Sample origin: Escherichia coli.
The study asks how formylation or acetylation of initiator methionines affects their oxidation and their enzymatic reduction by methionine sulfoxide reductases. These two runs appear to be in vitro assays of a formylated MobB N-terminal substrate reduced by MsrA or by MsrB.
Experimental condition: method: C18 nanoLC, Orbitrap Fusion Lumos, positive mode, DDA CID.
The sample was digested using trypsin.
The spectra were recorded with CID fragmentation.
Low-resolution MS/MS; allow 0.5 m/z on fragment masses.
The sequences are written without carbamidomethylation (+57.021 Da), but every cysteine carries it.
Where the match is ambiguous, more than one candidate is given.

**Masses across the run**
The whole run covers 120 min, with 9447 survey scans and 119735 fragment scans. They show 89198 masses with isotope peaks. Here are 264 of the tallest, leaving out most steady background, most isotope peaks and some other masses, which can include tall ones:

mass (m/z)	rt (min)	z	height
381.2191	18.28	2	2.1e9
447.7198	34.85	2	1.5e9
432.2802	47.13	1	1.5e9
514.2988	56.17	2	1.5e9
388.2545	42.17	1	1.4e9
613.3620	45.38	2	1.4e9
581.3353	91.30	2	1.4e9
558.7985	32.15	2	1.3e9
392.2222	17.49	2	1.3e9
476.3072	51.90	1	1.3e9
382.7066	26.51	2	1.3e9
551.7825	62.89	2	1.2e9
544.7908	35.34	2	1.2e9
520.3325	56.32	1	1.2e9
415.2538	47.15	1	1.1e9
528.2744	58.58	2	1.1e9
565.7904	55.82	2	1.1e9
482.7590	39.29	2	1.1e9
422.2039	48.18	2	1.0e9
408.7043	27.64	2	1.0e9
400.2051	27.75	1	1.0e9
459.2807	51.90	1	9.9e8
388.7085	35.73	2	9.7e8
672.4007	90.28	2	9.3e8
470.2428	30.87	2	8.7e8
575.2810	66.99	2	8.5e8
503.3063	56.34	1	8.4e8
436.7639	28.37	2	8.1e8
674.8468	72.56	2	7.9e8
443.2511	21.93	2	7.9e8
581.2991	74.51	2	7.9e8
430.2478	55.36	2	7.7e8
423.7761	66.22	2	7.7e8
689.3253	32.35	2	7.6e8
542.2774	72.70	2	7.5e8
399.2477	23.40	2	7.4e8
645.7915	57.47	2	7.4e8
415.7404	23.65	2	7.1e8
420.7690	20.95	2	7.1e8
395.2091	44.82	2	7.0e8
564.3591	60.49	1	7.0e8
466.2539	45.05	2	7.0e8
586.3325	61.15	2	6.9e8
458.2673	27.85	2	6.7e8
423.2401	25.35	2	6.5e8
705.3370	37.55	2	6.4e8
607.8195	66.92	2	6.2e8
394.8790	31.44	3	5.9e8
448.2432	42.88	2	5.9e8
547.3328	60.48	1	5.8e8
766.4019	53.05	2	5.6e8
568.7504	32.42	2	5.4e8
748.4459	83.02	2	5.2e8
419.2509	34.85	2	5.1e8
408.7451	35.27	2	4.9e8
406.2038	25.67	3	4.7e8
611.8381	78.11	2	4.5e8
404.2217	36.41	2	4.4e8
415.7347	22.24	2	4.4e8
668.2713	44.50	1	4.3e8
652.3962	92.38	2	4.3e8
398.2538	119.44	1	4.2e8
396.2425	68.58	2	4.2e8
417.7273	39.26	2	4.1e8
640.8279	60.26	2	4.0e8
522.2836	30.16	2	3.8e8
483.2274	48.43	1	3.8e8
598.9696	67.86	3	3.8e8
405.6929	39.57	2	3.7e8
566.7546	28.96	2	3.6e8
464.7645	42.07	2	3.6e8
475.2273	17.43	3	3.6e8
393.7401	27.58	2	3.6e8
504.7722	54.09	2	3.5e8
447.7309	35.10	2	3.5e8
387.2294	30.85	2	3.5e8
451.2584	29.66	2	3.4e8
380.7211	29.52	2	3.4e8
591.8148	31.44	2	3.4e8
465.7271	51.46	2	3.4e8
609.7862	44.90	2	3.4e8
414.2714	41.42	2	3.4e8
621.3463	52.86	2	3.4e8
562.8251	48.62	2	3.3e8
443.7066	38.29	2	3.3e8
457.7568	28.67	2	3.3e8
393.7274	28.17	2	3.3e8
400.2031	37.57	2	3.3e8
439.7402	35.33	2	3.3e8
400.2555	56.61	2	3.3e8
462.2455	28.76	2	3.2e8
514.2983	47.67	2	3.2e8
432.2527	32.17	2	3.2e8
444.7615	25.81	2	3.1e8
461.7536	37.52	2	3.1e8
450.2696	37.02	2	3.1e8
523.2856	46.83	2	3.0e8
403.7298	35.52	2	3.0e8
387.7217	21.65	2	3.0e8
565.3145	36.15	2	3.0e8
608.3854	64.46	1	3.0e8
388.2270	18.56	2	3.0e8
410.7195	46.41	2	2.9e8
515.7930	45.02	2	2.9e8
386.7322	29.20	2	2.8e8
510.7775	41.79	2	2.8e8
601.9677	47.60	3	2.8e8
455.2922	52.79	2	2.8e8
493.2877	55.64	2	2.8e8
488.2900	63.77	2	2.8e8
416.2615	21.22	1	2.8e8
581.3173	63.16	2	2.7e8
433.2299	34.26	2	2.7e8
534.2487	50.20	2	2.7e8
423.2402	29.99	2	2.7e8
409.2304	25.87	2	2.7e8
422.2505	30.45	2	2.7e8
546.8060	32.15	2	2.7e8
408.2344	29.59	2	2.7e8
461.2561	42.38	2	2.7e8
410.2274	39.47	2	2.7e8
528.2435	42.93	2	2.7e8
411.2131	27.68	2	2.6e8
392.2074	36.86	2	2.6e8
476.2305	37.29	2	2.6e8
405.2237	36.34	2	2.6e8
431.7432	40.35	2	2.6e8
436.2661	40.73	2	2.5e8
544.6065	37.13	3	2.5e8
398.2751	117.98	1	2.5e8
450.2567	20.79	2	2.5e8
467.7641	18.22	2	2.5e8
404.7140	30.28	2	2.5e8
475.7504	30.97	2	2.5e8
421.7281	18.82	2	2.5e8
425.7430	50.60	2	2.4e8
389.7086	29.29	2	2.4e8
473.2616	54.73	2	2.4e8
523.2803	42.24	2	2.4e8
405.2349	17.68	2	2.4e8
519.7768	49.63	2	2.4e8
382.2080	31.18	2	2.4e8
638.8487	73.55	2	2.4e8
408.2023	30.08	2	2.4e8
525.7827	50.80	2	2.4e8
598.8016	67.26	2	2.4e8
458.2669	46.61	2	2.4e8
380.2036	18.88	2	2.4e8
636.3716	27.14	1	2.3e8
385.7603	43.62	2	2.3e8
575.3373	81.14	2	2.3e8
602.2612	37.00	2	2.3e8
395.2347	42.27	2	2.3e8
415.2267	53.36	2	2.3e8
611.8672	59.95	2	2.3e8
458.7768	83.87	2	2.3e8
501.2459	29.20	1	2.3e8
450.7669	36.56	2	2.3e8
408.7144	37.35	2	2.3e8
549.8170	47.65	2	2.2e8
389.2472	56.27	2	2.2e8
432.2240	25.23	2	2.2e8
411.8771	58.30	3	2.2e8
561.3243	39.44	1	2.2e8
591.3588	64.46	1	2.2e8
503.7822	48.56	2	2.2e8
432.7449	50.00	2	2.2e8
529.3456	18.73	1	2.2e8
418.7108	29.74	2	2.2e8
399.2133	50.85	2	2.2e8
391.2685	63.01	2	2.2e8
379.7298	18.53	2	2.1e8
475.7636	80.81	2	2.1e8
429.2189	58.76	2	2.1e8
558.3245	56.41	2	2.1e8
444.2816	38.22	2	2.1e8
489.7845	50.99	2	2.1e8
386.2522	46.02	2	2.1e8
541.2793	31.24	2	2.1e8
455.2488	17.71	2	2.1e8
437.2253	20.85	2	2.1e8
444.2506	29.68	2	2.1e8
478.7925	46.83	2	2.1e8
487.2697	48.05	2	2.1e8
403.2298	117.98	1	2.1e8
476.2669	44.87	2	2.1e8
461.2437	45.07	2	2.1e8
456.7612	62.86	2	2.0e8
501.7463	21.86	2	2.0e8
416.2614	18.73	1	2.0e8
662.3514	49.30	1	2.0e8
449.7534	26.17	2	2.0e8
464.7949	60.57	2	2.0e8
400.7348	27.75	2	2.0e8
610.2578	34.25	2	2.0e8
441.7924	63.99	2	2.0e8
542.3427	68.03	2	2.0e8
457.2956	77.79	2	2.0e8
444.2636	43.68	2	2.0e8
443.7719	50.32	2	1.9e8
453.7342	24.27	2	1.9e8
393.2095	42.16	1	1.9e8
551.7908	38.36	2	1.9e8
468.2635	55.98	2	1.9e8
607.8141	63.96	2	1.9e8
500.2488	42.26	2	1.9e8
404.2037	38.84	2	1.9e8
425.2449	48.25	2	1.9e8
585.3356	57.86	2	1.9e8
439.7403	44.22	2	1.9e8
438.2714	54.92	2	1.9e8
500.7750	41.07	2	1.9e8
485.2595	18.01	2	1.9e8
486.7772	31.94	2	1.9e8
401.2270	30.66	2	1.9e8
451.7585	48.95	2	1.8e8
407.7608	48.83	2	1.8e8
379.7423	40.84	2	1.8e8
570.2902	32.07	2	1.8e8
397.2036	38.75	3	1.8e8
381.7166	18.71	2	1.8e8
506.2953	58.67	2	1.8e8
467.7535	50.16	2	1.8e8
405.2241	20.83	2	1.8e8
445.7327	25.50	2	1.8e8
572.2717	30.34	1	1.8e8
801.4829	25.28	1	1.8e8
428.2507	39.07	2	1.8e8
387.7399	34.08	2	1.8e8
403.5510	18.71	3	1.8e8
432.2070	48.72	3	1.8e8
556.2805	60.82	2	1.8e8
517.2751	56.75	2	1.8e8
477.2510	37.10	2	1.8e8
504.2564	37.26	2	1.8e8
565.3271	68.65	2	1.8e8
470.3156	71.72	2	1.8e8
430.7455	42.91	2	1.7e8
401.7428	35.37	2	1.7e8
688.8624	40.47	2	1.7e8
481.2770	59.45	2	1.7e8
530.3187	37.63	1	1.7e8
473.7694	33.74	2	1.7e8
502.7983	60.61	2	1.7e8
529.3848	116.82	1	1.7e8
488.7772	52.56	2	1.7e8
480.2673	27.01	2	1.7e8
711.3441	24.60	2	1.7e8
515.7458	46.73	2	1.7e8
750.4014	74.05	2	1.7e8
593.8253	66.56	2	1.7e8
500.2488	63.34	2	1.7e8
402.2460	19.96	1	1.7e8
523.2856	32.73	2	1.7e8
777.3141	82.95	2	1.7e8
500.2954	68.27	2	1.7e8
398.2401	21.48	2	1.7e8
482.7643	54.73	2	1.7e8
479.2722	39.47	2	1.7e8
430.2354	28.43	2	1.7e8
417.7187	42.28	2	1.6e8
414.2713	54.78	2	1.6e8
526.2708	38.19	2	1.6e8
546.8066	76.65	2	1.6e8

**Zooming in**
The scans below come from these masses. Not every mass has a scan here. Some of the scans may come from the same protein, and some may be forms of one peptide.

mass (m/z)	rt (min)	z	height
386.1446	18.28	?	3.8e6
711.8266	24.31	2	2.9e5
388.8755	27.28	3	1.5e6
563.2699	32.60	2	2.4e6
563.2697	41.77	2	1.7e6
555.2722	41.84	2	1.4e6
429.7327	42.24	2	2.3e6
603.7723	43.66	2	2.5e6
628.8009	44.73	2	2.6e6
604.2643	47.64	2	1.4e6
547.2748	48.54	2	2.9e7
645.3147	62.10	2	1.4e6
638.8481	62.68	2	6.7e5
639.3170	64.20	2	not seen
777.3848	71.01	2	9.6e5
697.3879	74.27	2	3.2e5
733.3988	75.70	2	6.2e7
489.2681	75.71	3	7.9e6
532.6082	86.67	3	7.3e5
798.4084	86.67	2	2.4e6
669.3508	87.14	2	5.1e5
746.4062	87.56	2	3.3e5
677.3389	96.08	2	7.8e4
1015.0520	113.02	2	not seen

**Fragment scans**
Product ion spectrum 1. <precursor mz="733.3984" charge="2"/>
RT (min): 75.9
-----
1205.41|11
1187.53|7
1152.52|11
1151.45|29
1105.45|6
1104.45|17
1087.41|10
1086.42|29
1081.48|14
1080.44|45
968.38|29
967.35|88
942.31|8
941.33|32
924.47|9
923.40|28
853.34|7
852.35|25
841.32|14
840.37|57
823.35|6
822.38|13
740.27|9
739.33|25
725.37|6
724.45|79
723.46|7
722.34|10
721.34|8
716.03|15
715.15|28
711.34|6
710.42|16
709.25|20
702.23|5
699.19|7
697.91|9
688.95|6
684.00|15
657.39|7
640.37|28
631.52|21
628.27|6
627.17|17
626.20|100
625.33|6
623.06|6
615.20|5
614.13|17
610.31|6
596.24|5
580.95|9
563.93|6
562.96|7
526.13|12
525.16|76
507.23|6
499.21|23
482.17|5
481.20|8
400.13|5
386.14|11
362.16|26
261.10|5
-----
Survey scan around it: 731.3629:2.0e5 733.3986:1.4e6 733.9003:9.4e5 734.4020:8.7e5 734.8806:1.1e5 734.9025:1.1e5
Best hit: VSQALDILTYTNK, 99%
From: Large ribosomal subunit protein uL22 (rplV, P61177)
Identified fragments: y2 = 261.10, y3 = 362.16, b4 = 386.14, b5-18 = 481.20, b5 = 499.21, y4-18 = 507.23, y4 = 525.16, y4 iso1 = 526.13, b6-18 = 596.24, b6 = 614.13, b6 iso1 = 615.20, y5 = 626.20, y5 iso1 = 627.17, y11^2 = 640.37, y12^2 = 684.00, a7 = 699.19, b7-18 = 709.25, y6-18 = 721.34, y6-17 = 722.34, precursor-18^2 = 724.45, y6 = 739.33, y6 iso1 = 740.27, b8-18 = 822.38, b8 = 840.37, b8 iso1 = 841.32, y7 = 852.35, y7 iso1 = 853.34, b9-18 = 923.40, b9-18 iso1 = 924.47, b9 = 941.33, b9 iso1 = 942.31, y8 = 967.35, y8 iso1 = 968.38, y9 = 1080.44, y9 iso1 = 1081.48, b10-18 = 1086.42, b10 = 1104.45, b10 iso1 = 1105.45, y10 = 1151.45, y10 iso1 = 1152.52, b11-18 = 1187.53, b11 = 1205.41

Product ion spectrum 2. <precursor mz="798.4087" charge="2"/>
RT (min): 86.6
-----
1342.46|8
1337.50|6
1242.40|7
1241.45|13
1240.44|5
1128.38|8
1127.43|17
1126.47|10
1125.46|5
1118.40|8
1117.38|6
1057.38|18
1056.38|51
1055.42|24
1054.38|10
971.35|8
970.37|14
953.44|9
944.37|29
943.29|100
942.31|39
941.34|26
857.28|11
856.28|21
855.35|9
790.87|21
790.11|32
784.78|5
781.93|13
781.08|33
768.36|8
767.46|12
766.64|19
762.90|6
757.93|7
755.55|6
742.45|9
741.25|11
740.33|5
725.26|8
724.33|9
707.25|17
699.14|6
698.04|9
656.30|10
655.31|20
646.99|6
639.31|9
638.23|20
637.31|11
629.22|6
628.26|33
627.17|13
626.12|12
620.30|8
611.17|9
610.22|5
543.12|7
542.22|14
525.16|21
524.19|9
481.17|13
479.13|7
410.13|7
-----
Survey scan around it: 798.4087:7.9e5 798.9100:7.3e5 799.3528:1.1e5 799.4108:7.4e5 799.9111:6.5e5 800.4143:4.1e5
Best hit: IAATNAISDIFAM[+15.9949]GGK, 99%
From: Selenide, water dikinase (selD, P16456)
Identified fragments: y5 = 479.13, b6-18 = 524.19, b6-17 = 525.16, b6 = 542.22, b6 iso1 = 543.12, y12^2 = 620.30, y6 = 626.12, b7-18 = 637.31, b7-17 = 638.23, b7-17 iso1 = 639.31, b7 = 655.31, b7 iso1 = 656.30, b8-18 = 724.33, y9 = 941.34, b10-17 = 953.44, b10 = 970.37, b10 iso1 = 971.35, y10 = 1054.38, b11 = 1117.38, y11 = 1125.46

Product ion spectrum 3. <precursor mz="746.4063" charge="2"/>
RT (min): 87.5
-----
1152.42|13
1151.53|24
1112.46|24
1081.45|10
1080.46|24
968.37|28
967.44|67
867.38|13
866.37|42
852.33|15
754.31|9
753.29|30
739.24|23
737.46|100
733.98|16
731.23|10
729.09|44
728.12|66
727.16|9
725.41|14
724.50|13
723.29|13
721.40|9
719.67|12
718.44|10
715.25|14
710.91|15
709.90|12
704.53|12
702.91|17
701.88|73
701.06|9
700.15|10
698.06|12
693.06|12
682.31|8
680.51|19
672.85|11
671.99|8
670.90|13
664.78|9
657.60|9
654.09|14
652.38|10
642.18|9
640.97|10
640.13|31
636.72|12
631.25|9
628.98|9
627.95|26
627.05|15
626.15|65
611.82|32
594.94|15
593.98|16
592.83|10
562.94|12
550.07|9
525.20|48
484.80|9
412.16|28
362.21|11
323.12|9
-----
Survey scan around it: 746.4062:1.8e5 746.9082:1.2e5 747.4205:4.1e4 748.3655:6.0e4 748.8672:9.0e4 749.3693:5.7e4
Against scan 1, the neutral mass is about 26.02 Da heavier. Shared peaks include scan 1's y3, y5, y6, y7, y8, y9 and y10. Moved by the same mass: scan 1's b4 to 412.16, b6 to 640.13, b8 to 866.37.
Best hit: [+26.0157]-VSQALDILTYTNK, 85%
From: Large ribosomal subunit protein uL22 (rplV, P61177)
Identified fragments: b3-18 = 323.12, y3 = 362.21, b4 = 412.16, b5 or y4 = 525.20, y5 = 626.15, y5 iso1 = 627.05, b6 = 640.13, b6 iso1 = 640.97, precursor-18^2 = 737.46, y6 = 739.24, b7 = 753.29, b7 iso1 = 754.31, y7 = 852.33, b8 = 866.37, b8 iso1 = 867.38, y8 = 967.44, y8 iso1 = 968.37, y9 = 1080.46, y9 iso1 = 1081.45, b10-18 = 1112.46, y10 = 1151.53, y10 iso1 = 1152.42

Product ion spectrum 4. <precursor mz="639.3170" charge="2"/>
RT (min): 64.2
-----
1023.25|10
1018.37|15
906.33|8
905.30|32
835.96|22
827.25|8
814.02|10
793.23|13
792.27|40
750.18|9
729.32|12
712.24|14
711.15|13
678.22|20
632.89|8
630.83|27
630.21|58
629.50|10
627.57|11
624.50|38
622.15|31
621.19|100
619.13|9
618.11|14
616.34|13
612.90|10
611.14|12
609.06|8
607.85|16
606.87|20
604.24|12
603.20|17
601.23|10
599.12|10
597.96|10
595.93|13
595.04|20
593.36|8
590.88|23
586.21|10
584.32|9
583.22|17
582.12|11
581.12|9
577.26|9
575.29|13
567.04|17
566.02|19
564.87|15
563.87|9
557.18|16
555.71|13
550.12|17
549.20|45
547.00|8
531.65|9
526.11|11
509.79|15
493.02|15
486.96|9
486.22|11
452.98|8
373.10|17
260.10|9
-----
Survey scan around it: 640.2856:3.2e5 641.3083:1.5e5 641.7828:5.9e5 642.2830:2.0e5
Best hit: GW[+15.9949]LLNEPNYR, 75%
From: Protease 7 (ompT, P09169), if the peptide is right
Identified fragments: b2 = 260.10, b3 = 373.10, y7^2 = 452.98, b4 = 486.22, y8^2 = 509.79, y4 = 549.20, y4 iso1 = 550.12, b5-17 = 583.22, precursor-18^2 = 630.21, y5 = 678.22, b6-17 = 712.24, b6 = 729.32, y6 = 792.27, y6 iso1 = 793.23, y7 = 905.30, y7 iso1 = 906.33, y8 = 1018.37

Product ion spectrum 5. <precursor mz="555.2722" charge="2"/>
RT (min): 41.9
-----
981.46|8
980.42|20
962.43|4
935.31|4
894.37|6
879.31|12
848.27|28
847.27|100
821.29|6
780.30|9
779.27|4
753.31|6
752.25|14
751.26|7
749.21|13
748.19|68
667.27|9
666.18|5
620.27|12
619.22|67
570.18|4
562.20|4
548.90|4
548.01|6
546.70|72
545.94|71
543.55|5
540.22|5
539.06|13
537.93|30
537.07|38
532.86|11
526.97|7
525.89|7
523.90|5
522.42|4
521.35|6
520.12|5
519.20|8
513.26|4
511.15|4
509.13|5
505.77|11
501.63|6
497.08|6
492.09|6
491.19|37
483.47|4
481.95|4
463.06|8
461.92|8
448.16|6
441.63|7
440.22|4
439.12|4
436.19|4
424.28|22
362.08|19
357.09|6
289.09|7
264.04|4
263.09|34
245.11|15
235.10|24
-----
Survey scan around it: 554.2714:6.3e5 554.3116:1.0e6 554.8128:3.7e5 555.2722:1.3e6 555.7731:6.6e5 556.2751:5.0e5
Best hit: VYVEGAW[+15.9949]NR, 75%
From: Protease 7 (ompT, P09169), if the peptide is right
Identified fragments: a2 = 235.10, b2-18 = 245.11, b2 = 263.09, y2 = 289.09, b3 = 362.08, y7^2 = 424.28, y3 or b4 = 491.19, y8^2 = 505.77, precursor-18^2 = 545.94, y4 = 562.20, y5 = 619.22, y5 iso1 = 620.27, y6 = 748.19, y6 iso1 = 749.21, b7 = 821.29, y7 = 847.27, y7 iso1 = 848.27, b8 = 935.31

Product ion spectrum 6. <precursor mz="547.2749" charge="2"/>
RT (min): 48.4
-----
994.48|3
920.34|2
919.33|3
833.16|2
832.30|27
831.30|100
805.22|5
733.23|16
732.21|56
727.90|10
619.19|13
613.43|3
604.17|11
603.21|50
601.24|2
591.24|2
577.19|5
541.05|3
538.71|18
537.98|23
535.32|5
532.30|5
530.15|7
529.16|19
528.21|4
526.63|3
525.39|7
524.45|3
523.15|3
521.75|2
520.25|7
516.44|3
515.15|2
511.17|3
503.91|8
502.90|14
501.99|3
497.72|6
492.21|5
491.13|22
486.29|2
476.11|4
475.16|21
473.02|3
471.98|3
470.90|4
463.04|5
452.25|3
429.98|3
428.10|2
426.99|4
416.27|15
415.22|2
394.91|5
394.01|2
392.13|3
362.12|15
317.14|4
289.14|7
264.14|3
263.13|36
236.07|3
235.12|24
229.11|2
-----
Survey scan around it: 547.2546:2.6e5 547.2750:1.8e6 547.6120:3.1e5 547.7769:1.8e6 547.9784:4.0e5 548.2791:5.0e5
Best hit: VYVEGAWNR, 99%
From: Protease 7 (ompT, P09169)
Identified fragments: a2 = 235.12, b2 = 263.13, y2 = 289.14, b3 = 362.12, y7^2 = 416.27, y3 = 475.16, y3 iso1 = 476.11, b4 = 491.13, b4 iso1 = 492.21, y4-18 = 528.21, y4-17 = 529.16, precursor-18^2 = 537.98, a6 = 591.24, b6-18 = 601.24, y5 = 603.21, y5 iso1 = 604.17, b6 = 619.19, y6 = 732.21, y6 iso1 = 733.23, b7 = 805.22, y7 = 831.30, y7 iso1 = 832.30, b8 = 919.33, y8 = 994.48

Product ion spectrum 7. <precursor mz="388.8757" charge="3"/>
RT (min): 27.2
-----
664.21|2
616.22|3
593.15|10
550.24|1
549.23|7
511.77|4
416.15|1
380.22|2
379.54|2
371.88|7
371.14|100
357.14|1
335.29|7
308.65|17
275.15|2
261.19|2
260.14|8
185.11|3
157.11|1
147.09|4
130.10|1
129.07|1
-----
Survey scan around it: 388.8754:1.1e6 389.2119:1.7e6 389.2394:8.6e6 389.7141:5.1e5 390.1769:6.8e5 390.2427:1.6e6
Best hit: AHGIAVPENTR, 90%
From: 2-dehydropantoate 2-reductase (panE, Q8XE72)
Identified fragments: y4^2 = 260.14, b6^2 = 275.15, y5^2 = 308.65, b6 = 549.23, b6 iso1 = 550.24, y5 = 616.22

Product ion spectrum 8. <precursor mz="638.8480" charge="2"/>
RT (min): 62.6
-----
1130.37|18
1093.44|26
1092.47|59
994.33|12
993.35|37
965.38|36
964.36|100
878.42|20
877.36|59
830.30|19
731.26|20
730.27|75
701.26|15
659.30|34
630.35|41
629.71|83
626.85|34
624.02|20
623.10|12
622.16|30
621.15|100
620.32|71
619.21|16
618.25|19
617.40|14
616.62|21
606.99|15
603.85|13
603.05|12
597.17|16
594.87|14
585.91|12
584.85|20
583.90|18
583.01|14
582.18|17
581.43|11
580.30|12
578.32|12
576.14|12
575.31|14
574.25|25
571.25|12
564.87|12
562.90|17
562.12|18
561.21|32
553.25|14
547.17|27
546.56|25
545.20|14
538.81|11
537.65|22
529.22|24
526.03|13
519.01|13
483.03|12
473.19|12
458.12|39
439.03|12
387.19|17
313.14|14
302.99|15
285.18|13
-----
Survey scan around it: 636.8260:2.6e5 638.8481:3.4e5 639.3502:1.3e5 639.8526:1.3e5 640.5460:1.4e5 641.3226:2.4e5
Best hit: IAGASFANIEGVK, 99%
From: Selenide, water dikinase (selD, P16456)
Identified fragments: a4 or y3-18 = 285.18, y3 = 302.99, b4 = 313.14, b6-18 = 529.22, y5 = 545.20, b6 = 547.17, y12^2 = 582.18, b7 = 618.25, precursor-18^2 = 629.71, y6 = 659.30, y7 = 730.27, y7 iso1 = 731.26, y8 = 877.36, y8 iso1 = 878.42, y9 = 964.36, y9 iso1 = 965.38, y11 = 1092.47, y11 iso1 = 1093.44

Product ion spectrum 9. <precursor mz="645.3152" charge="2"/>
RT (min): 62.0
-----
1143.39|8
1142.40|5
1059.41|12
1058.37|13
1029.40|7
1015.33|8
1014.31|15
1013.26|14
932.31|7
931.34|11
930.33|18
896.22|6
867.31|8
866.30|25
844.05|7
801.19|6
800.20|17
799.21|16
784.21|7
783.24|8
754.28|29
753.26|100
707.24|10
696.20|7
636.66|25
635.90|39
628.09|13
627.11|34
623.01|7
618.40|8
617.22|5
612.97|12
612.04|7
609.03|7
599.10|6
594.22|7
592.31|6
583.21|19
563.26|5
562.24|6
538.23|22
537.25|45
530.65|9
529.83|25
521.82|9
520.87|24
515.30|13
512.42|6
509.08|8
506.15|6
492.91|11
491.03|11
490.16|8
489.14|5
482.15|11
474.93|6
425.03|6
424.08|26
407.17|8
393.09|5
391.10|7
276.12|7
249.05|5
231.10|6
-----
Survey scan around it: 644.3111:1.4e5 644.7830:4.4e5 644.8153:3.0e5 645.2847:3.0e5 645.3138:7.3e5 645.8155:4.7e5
Best hit: M[+15.9949]P[+15.9949]YIGLTGSYR, 90%
From: Protease 7 (ompT, P09169)
Identified fragments: y3-18 = 407.17, b3 = 424.08, y4 = 482.15, a4 = 509.08, y9^2 = 515.30, b4 = 537.25, b4 iso1 = 538.23, y5 = 583.21, b5 = 594.22, precursor-18^2 = 635.90, b6 = 707.24, y7 = 753.26, y7 iso1 = 754.28, y8 = 866.30, y8 iso1 = 867.31, y9 = 1029.40

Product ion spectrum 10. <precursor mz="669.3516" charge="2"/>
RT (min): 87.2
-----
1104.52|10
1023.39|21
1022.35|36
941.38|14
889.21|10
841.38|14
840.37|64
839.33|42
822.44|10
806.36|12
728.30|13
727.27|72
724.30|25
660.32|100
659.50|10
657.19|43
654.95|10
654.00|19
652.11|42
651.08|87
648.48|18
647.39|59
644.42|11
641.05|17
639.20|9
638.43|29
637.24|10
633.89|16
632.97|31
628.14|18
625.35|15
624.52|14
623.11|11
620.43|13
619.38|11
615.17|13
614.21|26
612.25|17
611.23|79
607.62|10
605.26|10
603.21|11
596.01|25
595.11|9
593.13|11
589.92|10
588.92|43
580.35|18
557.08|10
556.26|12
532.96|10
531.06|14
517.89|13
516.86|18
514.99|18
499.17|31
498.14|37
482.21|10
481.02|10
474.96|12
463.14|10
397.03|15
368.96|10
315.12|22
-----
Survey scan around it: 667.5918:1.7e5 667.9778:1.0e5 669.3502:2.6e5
Relative to scan 1, the neutral mass is about 128.09 Da lighter. Shared peaks include that scan's b6, b8, b9 and b10. Moved by the same mass: that scan's y4 to 397.03 (y3 here), y5 to 498.14 (y4 here), y6 to 611.23 (y5 here), y7 to 724.30 (y6 here), y8 to 839.33 (y7 here).
Best hit: VSQALDILTYTN, 99%
From: Large ribosomal subunit protein uL22 (rplV, P61177)
Identified fragments: b3 = 315.12, y3 = 397.03, b5-17 = 482.21, y4 = 498.14, y5 = 611.23, y5 iso1 = 612.25, b6 = 614.21, b6 iso1 = 615.17, precursor-18^2 = 660.32, y6 = 724.30, b7 = 727.27, b7 iso1 = 728.30, y7 = 839.33, b8 = 840.37, b8 iso1 = 841.38, b9 = 941.38, b10 = 1104.52

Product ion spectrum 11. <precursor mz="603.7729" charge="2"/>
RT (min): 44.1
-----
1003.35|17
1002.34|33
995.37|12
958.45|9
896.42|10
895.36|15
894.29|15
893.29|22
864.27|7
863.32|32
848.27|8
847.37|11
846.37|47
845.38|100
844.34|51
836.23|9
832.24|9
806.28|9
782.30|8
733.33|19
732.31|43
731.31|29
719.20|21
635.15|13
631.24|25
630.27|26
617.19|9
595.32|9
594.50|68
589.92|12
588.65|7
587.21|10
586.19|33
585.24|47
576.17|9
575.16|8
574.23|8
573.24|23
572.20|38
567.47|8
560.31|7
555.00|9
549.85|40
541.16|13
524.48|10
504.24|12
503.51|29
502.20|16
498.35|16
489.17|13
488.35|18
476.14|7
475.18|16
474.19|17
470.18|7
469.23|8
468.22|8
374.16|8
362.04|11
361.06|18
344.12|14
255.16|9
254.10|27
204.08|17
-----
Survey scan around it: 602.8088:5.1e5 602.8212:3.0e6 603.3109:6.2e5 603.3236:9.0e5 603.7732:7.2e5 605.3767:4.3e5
Best hit: DDIGSFPNGER, 99%
From: Protease 7 (ompT, P09169)
Identified fragments: b3 = 344.12, y3 = 361.06, y5 = 572.20, precursor-18^2 = 594.50, b6-18 = 617.19, b6 = 635.15, y6 = 719.20, b7 = 732.31, b7 iso1 = 733.33, y7 = 806.28, y8 = 863.32, y8 iso1 = 864.27, y9-18 = 958.45

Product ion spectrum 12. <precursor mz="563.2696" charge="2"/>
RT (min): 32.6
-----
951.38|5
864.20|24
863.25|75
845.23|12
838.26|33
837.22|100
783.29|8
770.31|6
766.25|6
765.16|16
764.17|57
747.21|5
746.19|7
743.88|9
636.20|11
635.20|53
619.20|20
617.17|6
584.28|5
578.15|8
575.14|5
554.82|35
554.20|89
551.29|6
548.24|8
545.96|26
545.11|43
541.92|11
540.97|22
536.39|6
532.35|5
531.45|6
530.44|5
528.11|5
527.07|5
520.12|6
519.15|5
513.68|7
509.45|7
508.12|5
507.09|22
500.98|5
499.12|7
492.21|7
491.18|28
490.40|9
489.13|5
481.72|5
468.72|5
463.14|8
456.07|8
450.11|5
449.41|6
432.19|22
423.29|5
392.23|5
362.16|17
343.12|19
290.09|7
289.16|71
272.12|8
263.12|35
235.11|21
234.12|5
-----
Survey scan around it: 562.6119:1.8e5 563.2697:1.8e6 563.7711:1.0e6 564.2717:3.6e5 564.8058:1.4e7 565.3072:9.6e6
Compared with scan 6, this peptide measures about 31.99 Da heavier. Shared peaks include that scan's b2, b3, b4, b6 and y2. Shifted by that mass: that scan's b7 to 837.22, b8 to 951.38, y3 to 507.09, y5 to 635.20, y6 to 764.17.
Best hit: VYVEGAW[+31.9898]NR, 90%
From: Protease 7 (ompT, P09169)
Identified fragments: a2 = 235.11, b2 = 263.12, y2-17 = 272.12, y2 = 289.16, b3 = 362.16, y7^2 = 432.19, a4 = 463.14, y3-18 = 489.13, b4 = 491.18, b4 iso1 = 492.21, y3 = 507.09, y3 iso1 = 508.12, y8^2 = 513.68, b5 = 548.24, precursor-18^2 = 554.20, y4 = 578.15, b6 = 619.20, y5 = 635.20, y5 iso1 = 636.20, y6-18 = 746.19, y6 = 764.17, y6 iso1 = 765.16, b7 = 837.22, b7 iso1 = 838.26, y7-18 = 845.23, y7 = 863.25, y7 iso1 = 864.20, b8 = 951.38

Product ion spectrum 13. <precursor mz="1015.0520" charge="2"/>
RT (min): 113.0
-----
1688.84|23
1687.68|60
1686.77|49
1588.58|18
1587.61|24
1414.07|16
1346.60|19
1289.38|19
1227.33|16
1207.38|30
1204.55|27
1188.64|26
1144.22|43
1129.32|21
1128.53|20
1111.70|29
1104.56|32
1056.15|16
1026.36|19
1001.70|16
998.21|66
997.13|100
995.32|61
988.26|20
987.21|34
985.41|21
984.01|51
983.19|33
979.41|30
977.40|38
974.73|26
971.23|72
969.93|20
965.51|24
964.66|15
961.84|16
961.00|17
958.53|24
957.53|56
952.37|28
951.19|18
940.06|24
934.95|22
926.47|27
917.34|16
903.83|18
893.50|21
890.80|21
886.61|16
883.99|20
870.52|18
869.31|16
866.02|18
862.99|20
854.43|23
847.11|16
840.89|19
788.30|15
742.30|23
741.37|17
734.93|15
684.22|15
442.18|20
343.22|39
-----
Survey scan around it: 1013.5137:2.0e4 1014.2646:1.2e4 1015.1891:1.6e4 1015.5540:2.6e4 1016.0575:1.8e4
Best hit: ATAAEFGIELTAIGELVPAR, 99%
From: Selenide, water dikinase (selD, P16456)
Identified fragments: y3 = 343.22, y4 = 442.18, y6 = 684.22, y7 = 741.37, y8 = 854.43, y17^2 = 893.50, y19^2 = 979.41, b10-18 = 985.41, y10 = 1026.36, b11 = 1104.56, b16 = 1587.61, b16 iso1 = 1588.58, b17 = 1686.77, b17 iso1 = 1687.68

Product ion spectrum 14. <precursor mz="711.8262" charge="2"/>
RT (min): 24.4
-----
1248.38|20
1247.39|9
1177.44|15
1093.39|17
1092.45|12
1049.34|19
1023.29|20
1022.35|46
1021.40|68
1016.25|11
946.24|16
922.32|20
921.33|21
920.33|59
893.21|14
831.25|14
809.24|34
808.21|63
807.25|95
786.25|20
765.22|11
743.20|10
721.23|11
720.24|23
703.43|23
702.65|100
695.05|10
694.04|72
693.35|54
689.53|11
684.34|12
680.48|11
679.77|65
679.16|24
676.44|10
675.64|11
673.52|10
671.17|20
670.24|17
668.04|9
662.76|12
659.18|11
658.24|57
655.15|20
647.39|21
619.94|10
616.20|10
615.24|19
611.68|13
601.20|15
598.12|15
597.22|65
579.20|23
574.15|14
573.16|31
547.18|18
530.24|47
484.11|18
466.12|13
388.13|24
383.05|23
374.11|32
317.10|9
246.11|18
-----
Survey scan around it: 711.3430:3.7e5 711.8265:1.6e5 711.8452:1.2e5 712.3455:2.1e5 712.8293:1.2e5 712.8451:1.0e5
Best hit: LSEM[+15.9949]CQGAGVQAR, 99%
From: Selenide, water dikinase (selD, P16456)
Identified fragments: y2 = 246.11, y3 = 374.11, y5 = 530.24, y10^2 = 547.18, y6 = 601.20, y11^2 = 611.68, y7 = 658.24, y7 iso1 = 659.18, precursor-18^2 = 702.65, b6 = 765.22, y8 = 786.25, b8 = 893.21, y9 = 946.24, b10 = 1049.34, y10 = 1093.39, b11 = 1177.44, b12 = 1248.38

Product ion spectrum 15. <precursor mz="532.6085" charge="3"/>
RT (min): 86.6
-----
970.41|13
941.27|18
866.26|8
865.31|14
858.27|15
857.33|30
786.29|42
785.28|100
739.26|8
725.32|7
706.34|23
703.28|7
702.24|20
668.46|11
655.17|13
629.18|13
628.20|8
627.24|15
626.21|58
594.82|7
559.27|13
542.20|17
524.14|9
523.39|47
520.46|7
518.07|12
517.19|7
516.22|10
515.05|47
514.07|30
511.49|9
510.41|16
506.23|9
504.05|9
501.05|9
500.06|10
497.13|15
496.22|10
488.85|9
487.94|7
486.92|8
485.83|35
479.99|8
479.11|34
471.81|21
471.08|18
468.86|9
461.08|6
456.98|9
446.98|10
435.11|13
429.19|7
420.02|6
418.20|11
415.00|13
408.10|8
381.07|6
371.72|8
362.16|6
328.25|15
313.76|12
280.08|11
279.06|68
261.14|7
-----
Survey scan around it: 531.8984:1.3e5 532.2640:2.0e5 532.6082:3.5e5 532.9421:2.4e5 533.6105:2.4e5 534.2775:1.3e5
The same neutral mass as scan 2, in a different charge state and at about the same time. The peaks in common include that scan's b6, b10, y5, y6 and y9.
Best hit: IAATNAISDIFAM[+15.9949]GGK, 99%
From: Selenide, water dikinase (selD, P16456)
Identified fragments: y3 = 261.14, y6^2 = 313.76, b8^2 = 371.72, y4 = 408.10, b9-18^2 = 420.02, b9^2 = 429.19, y5-18 = 461.08, b5 or y9^2 = 471.08, y5 = 479.11, y5 iso1 = 479.99, b10^2 = 485.83, b6 = 542.20, b11^2 = 559.27, b12^2 = 594.82, y6 = 626.21, y6 iso1 = 627.24, b13^2 = 668.46, y14^2 = 706.34, y7 = 739.26, b9 = 857.33, b9 iso1 = 858.27, y9 = 941.27, b10 = 970.41

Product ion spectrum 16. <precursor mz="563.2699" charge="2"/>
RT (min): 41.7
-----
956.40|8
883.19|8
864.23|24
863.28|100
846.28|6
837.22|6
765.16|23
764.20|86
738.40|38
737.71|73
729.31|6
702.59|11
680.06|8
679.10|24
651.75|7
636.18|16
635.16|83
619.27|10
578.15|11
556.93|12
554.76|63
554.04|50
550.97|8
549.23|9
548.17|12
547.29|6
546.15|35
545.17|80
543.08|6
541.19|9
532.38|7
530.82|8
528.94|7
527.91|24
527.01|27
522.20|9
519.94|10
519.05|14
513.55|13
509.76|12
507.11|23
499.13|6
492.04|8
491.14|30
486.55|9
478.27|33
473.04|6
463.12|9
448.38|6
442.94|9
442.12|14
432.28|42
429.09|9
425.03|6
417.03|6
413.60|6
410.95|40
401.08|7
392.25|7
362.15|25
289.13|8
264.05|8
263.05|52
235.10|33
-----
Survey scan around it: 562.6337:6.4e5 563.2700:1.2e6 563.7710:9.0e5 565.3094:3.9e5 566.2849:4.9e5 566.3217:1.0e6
The same precursor as scan 12, but 9 min later. Recurring here: that scan's y2, y3, y4, y5, y6, y7, y7^2 and y8^2.
Best hit: VYVEGAW[+31.9898]NR, 90%
From: Protease 7 (ompT, P09169)
Identified fragments: a2 = 235.10, b2 = 263.05, y2 = 289.13, b3 = 362.15, y7^2 = 432.28, a4 = 463.12, b4-18 = 473.04, b4 = 491.14, b4 iso1 = 492.04, y3 = 507.11, y8^2 = 513.55, b5 = 548.17, precursor-18^2 = 554.04, y4 = 578.15, b6 = 619.27, y5 = 635.16, y5 iso1 = 636.18, y6 = 764.20, y6 iso1 = 765.16, b7 = 837.22, y7-17 = 846.28, y7 = 863.28, y7 iso1 = 864.23

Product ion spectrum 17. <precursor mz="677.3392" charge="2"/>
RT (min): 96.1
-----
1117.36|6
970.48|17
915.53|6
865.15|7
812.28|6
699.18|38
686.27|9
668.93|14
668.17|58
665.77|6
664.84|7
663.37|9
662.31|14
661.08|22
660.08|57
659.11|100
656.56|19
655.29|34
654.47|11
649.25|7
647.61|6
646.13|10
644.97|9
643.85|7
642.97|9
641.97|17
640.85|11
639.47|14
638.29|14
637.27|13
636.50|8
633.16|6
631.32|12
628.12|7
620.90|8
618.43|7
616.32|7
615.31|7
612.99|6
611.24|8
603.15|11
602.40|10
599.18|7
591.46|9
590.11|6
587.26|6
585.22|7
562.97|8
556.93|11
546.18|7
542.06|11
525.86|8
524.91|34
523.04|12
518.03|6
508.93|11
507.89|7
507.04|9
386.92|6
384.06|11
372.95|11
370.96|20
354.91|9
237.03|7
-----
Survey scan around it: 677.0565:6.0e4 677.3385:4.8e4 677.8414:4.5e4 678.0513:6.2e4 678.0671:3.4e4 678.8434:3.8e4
Best hit: IAATNAISDIFAM[+15.9949], 40%
From: Selenide, water dikinase (selD, P16456), if the peptide is right
Identified fragments: y2 = 237.03, y3 = 384.06, b6 = 542.06, b7-18 = 637.27, b7-17 = 638.29, b7 = 655.29, precursor-18^2 = 668.17, y6 = 699.18, y7 = 812.28, b10 = 970.48, b11 = 1117.36

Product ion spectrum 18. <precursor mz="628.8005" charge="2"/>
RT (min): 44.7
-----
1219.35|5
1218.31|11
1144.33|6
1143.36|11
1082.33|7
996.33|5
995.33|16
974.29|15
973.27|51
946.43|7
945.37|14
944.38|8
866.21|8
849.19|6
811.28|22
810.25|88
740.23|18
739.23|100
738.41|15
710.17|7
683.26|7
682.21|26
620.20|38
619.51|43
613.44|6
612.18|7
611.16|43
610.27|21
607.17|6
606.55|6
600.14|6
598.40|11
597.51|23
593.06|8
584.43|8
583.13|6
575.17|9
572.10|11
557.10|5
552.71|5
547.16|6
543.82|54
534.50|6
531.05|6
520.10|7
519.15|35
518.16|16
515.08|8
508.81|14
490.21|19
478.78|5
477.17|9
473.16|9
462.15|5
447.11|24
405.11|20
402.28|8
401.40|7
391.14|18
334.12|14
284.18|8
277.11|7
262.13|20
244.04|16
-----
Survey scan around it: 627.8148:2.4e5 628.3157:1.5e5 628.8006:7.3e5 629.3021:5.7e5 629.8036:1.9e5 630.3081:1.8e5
Best hit: LGLM[+31.9898]AGYQESR, 90%
From: Protease 7 (ompT, P09169)
Identified fragments: y2-18 = 244.04, y2 = 262.13, b3 = 284.18, y3 = 391.14, b4 = 447.11, a5 = 490.21, b5 = 518.16, y4 = 519.15, y4 iso1 = 520.10, y9^2 = 543.82, a6 = 547.16, b6-18 = 557.10, y10^2 = 572.10, b6 = 575.17, precursor-18^2 = 619.51, y5 = 682.21, y5 iso1 = 683.26, a7 = 710.17, y6 = 739.23, y6 iso1 = 740.23, y7 = 810.25, y7 iso1 = 811.28, b8-17 = 849.19, b8 = 866.21, y8 = 973.27, y8 iso1 = 974.29, b9 = 995.33, b9 iso1 = 996.33, b10 = 1082.33, y10 = 1143.36, y10 iso1 = 1144.33

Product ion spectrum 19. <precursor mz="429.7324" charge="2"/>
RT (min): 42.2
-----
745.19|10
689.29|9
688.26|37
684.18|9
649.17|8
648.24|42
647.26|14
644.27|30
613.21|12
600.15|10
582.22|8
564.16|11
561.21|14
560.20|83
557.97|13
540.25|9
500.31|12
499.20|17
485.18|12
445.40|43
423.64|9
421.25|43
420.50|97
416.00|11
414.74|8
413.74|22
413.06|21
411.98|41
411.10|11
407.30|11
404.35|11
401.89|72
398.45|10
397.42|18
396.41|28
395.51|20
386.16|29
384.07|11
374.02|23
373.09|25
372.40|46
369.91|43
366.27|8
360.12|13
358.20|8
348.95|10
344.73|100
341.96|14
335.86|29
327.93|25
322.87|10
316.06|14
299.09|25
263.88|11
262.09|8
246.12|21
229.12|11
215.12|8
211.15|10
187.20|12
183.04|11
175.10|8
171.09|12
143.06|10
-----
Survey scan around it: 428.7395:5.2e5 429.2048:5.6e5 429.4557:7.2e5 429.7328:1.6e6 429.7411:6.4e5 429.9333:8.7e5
Best hit: GLQWQAR, 95%
From: Protein-L-isoaspartate O-methyltransferase (pcm, P0A7A6)
Identified fragments: a2 = 143.06, b2 = 171.09, y1 = 175.10, y2 = 246.12, b3 = 299.09, y5^2 = 344.73, precursor-18^2 = 420.50, b4 = 485.18, y4 = 560.20, y4 iso1 = 561.21, b5 = 613.21, b6 = 684.18, y5 = 688.26, y5 iso1 = 689.29

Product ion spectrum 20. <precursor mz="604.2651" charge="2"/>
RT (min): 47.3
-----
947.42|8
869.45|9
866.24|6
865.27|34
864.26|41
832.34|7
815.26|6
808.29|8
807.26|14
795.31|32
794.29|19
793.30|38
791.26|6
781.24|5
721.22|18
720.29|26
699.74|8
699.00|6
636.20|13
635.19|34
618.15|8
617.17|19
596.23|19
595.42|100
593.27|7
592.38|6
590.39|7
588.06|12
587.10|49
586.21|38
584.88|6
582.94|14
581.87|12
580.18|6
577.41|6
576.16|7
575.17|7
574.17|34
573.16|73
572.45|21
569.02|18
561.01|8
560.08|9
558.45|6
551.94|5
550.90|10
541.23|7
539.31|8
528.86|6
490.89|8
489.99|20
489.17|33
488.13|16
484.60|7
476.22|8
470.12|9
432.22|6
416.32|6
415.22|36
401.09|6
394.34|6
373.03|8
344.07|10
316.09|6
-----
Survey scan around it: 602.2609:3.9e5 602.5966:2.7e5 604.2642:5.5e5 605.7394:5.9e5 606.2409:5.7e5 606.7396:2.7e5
Best hit: DDIGSFPN[+0.9840]GER, 95%
From: Protease 7 (ompT, P09169)
Identified fragments: a3 = 316.09, b3 = 344.07, a4 = 373.03, b4 = 401.09, b5-18 = 470.12, y4 = 476.22, b5 = 488.13, y9^2 = 489.17, y5 = 573.16, y5 iso1 = 574.17, precursor-18^2 = 595.42, b6-18 = 617.17, b6-18 iso1 = 618.15, b6 = 635.19, b6 iso1 = 636.20, y6 = 720.29, y7 = 807.26, y7 iso1 = 808.29, y8 = 864.26

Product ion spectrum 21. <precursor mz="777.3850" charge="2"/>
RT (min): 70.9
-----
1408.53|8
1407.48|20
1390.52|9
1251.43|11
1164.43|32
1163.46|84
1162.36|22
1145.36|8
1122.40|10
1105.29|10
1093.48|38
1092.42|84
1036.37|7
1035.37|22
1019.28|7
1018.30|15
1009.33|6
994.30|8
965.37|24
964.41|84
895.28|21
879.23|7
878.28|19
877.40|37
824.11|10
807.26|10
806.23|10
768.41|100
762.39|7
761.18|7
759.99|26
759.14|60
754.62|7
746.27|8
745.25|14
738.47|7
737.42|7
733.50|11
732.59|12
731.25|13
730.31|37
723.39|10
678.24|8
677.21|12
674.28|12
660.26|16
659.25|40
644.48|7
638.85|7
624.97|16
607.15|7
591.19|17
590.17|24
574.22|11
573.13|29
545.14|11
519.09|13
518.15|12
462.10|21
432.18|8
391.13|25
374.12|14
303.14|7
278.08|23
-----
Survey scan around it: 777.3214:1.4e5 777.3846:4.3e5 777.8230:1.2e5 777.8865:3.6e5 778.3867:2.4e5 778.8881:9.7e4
Relative to scan 8, this peptide measures about 277.07 Da heavier. The peaks in common include that scan's y3, y5, y6, y7, y8, y9 and y11. Moved by the same mass: that scan's b4 to 590.17 (b6 here), b6 to 824.11 (b8 here), b7 to 895.28 (b9 here).
Best hit: M[+31.9898]NIAGASFANIEGVK, 85%
From: Selenide, water dikinase (selD, P16456)
Identified fragments: b2 = 278.08, y3 = 303.14, b3-17 = 374.12, b3 = 391.13, y4 = 432.18, b4 = 462.10, y10^2 = 518.15, b5 = 519.09, y5 = 545.14, b6-17 = 573.13, b6-17 iso1 = 574.22, b6 = 590.17, y13^2 = 638.85, y6 = 659.25, y6 iso1 = 660.26, b7 = 677.21, y7 = 730.31, y7 iso1 = 731.25, precursor-18^2 = 768.41, b8-18 = 806.23, b8-17 = 807.26, b8 = 824.11, y8 = 877.40, b9 = 895.28, y9 = 964.41, y9 iso1 = 965.37, b10 = 1009.33, y10 = 1035.37, y10 iso1 = 1036.37, y11 = 1092.42, y11 iso1 = 1093.48, b11 = 1122.40, y12-18 = 1145.36, y12 = 1163.46, y12 iso1 = 1164.43, b12 = 1251.43, b14-17 or y14 = 1390.52, b14 = 1407.48, b14 iso1 = 1408.53

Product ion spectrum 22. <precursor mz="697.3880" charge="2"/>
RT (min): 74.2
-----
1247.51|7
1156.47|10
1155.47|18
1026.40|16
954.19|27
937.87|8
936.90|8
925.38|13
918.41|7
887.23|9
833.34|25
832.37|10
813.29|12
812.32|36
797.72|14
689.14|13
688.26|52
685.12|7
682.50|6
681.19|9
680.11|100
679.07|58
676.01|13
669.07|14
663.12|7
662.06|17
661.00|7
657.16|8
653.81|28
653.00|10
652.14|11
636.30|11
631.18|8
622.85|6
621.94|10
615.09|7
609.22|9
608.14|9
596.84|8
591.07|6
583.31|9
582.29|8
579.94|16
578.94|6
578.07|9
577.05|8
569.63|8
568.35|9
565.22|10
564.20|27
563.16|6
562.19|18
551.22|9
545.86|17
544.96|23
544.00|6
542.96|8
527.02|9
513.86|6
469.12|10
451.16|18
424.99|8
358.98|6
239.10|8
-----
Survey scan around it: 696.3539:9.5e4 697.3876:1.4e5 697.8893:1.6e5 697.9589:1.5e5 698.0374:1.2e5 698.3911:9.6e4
Best hit: [+26.0157]-VLETILHSEQAK, 70%
From: Selenide, water dikinase (selD, P16456), if the peptide is right
Identified fragments: b2 = 239.10, b4-18 = 451.16, b4 = 469.12, y9^2 = 513.86, y5 = 562.19, y5 iso1 = 563.16, b5-18 = 564.20, b5-18 iso1 = 565.22, b5 = 582.29, precursor-18^2 = 688.26, y7 = 812.32, y7 iso1 = 813.29, b7 = 832.37, y8 = 925.38, y9 = 1026.40, y10 = 1155.47, y10 iso1 = 1156.47, b11 = 1247.51

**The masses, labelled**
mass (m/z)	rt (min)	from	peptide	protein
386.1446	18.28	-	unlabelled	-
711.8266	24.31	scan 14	LSEM[+15.9949]CQGAGVQAR	selD
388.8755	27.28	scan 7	AHGIAVPENTR	panE
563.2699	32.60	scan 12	VYVEGAW[+31.9898]NR	ompT
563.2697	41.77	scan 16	VYVEGAW[+31.9898]NR	ompT
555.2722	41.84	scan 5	VYVEGAW[+15.9949]NR (uncertain)	ompT, if the peptide is right
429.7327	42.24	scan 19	GLQWQAR	pcm
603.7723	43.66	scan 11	DDIGSFPNGER	ompT
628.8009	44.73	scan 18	LGLM[+31.9898]AGYQESR	ompT
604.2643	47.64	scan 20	DDIGSFPN[+0.9840]GER	ompT
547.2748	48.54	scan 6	VYVEGAWNR	ompT
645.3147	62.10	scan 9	M[+15.9949]P[+15.9949]YIGLTGSYR	ompT
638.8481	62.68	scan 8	IAGASFANIEGVK	selD
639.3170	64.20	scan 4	GW[+15.9949]LLNEPNYR (uncertain)	ompT, if the peptide is right
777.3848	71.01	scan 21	M[+31.9898]NIAGASFANIEGVK	selD
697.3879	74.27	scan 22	[+26.0157]-VLETILHSEQAK (uncertain)	selD, if the peptide is right
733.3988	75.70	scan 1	VSQALDILTYTNK	rplV
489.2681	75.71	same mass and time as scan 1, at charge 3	VSQALDILTYTNK	rplV
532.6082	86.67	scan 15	IAATNAISDIFAM[+15.9949]GGK	selD
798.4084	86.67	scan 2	IAATNAISDIFAM[+15.9949]GGK	selD
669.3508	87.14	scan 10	VSQALDILTYTN	rplV
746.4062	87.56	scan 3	[+26.0157]-VSQALDILTYTNK	rplV
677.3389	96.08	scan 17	IAATNAISDIFAM[+15.9949] (only a guess)	selD, if the peptide is right
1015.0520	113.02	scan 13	ATAAEFGIELTAIGELVPAR	selD

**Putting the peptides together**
- Scans 1, 3 and 10: 2 peptides of Large ribosomal subunit protein uL22 (rplV, P61177). These scans cover residues 29-41 of its 110 residues.
- Scans 2, 8, 13, 14, 15 and 21: 5 peptides of Selenide, water dikinase (selD, P16456). These scans cover residues 83-98, 209-223, 237-249 and 319-338 of its 347 residues. Scans 17 and 22 may belong here too.
- Scans 6, 9, 11, 12, 16, 18 and 20: 4 peptides of Protease 7 (ompT, P09169). These scans cover residues 148-158, 178-188, 198-208 and 267-275 of its 317 residues. Scans 4 and 5 may belong here too.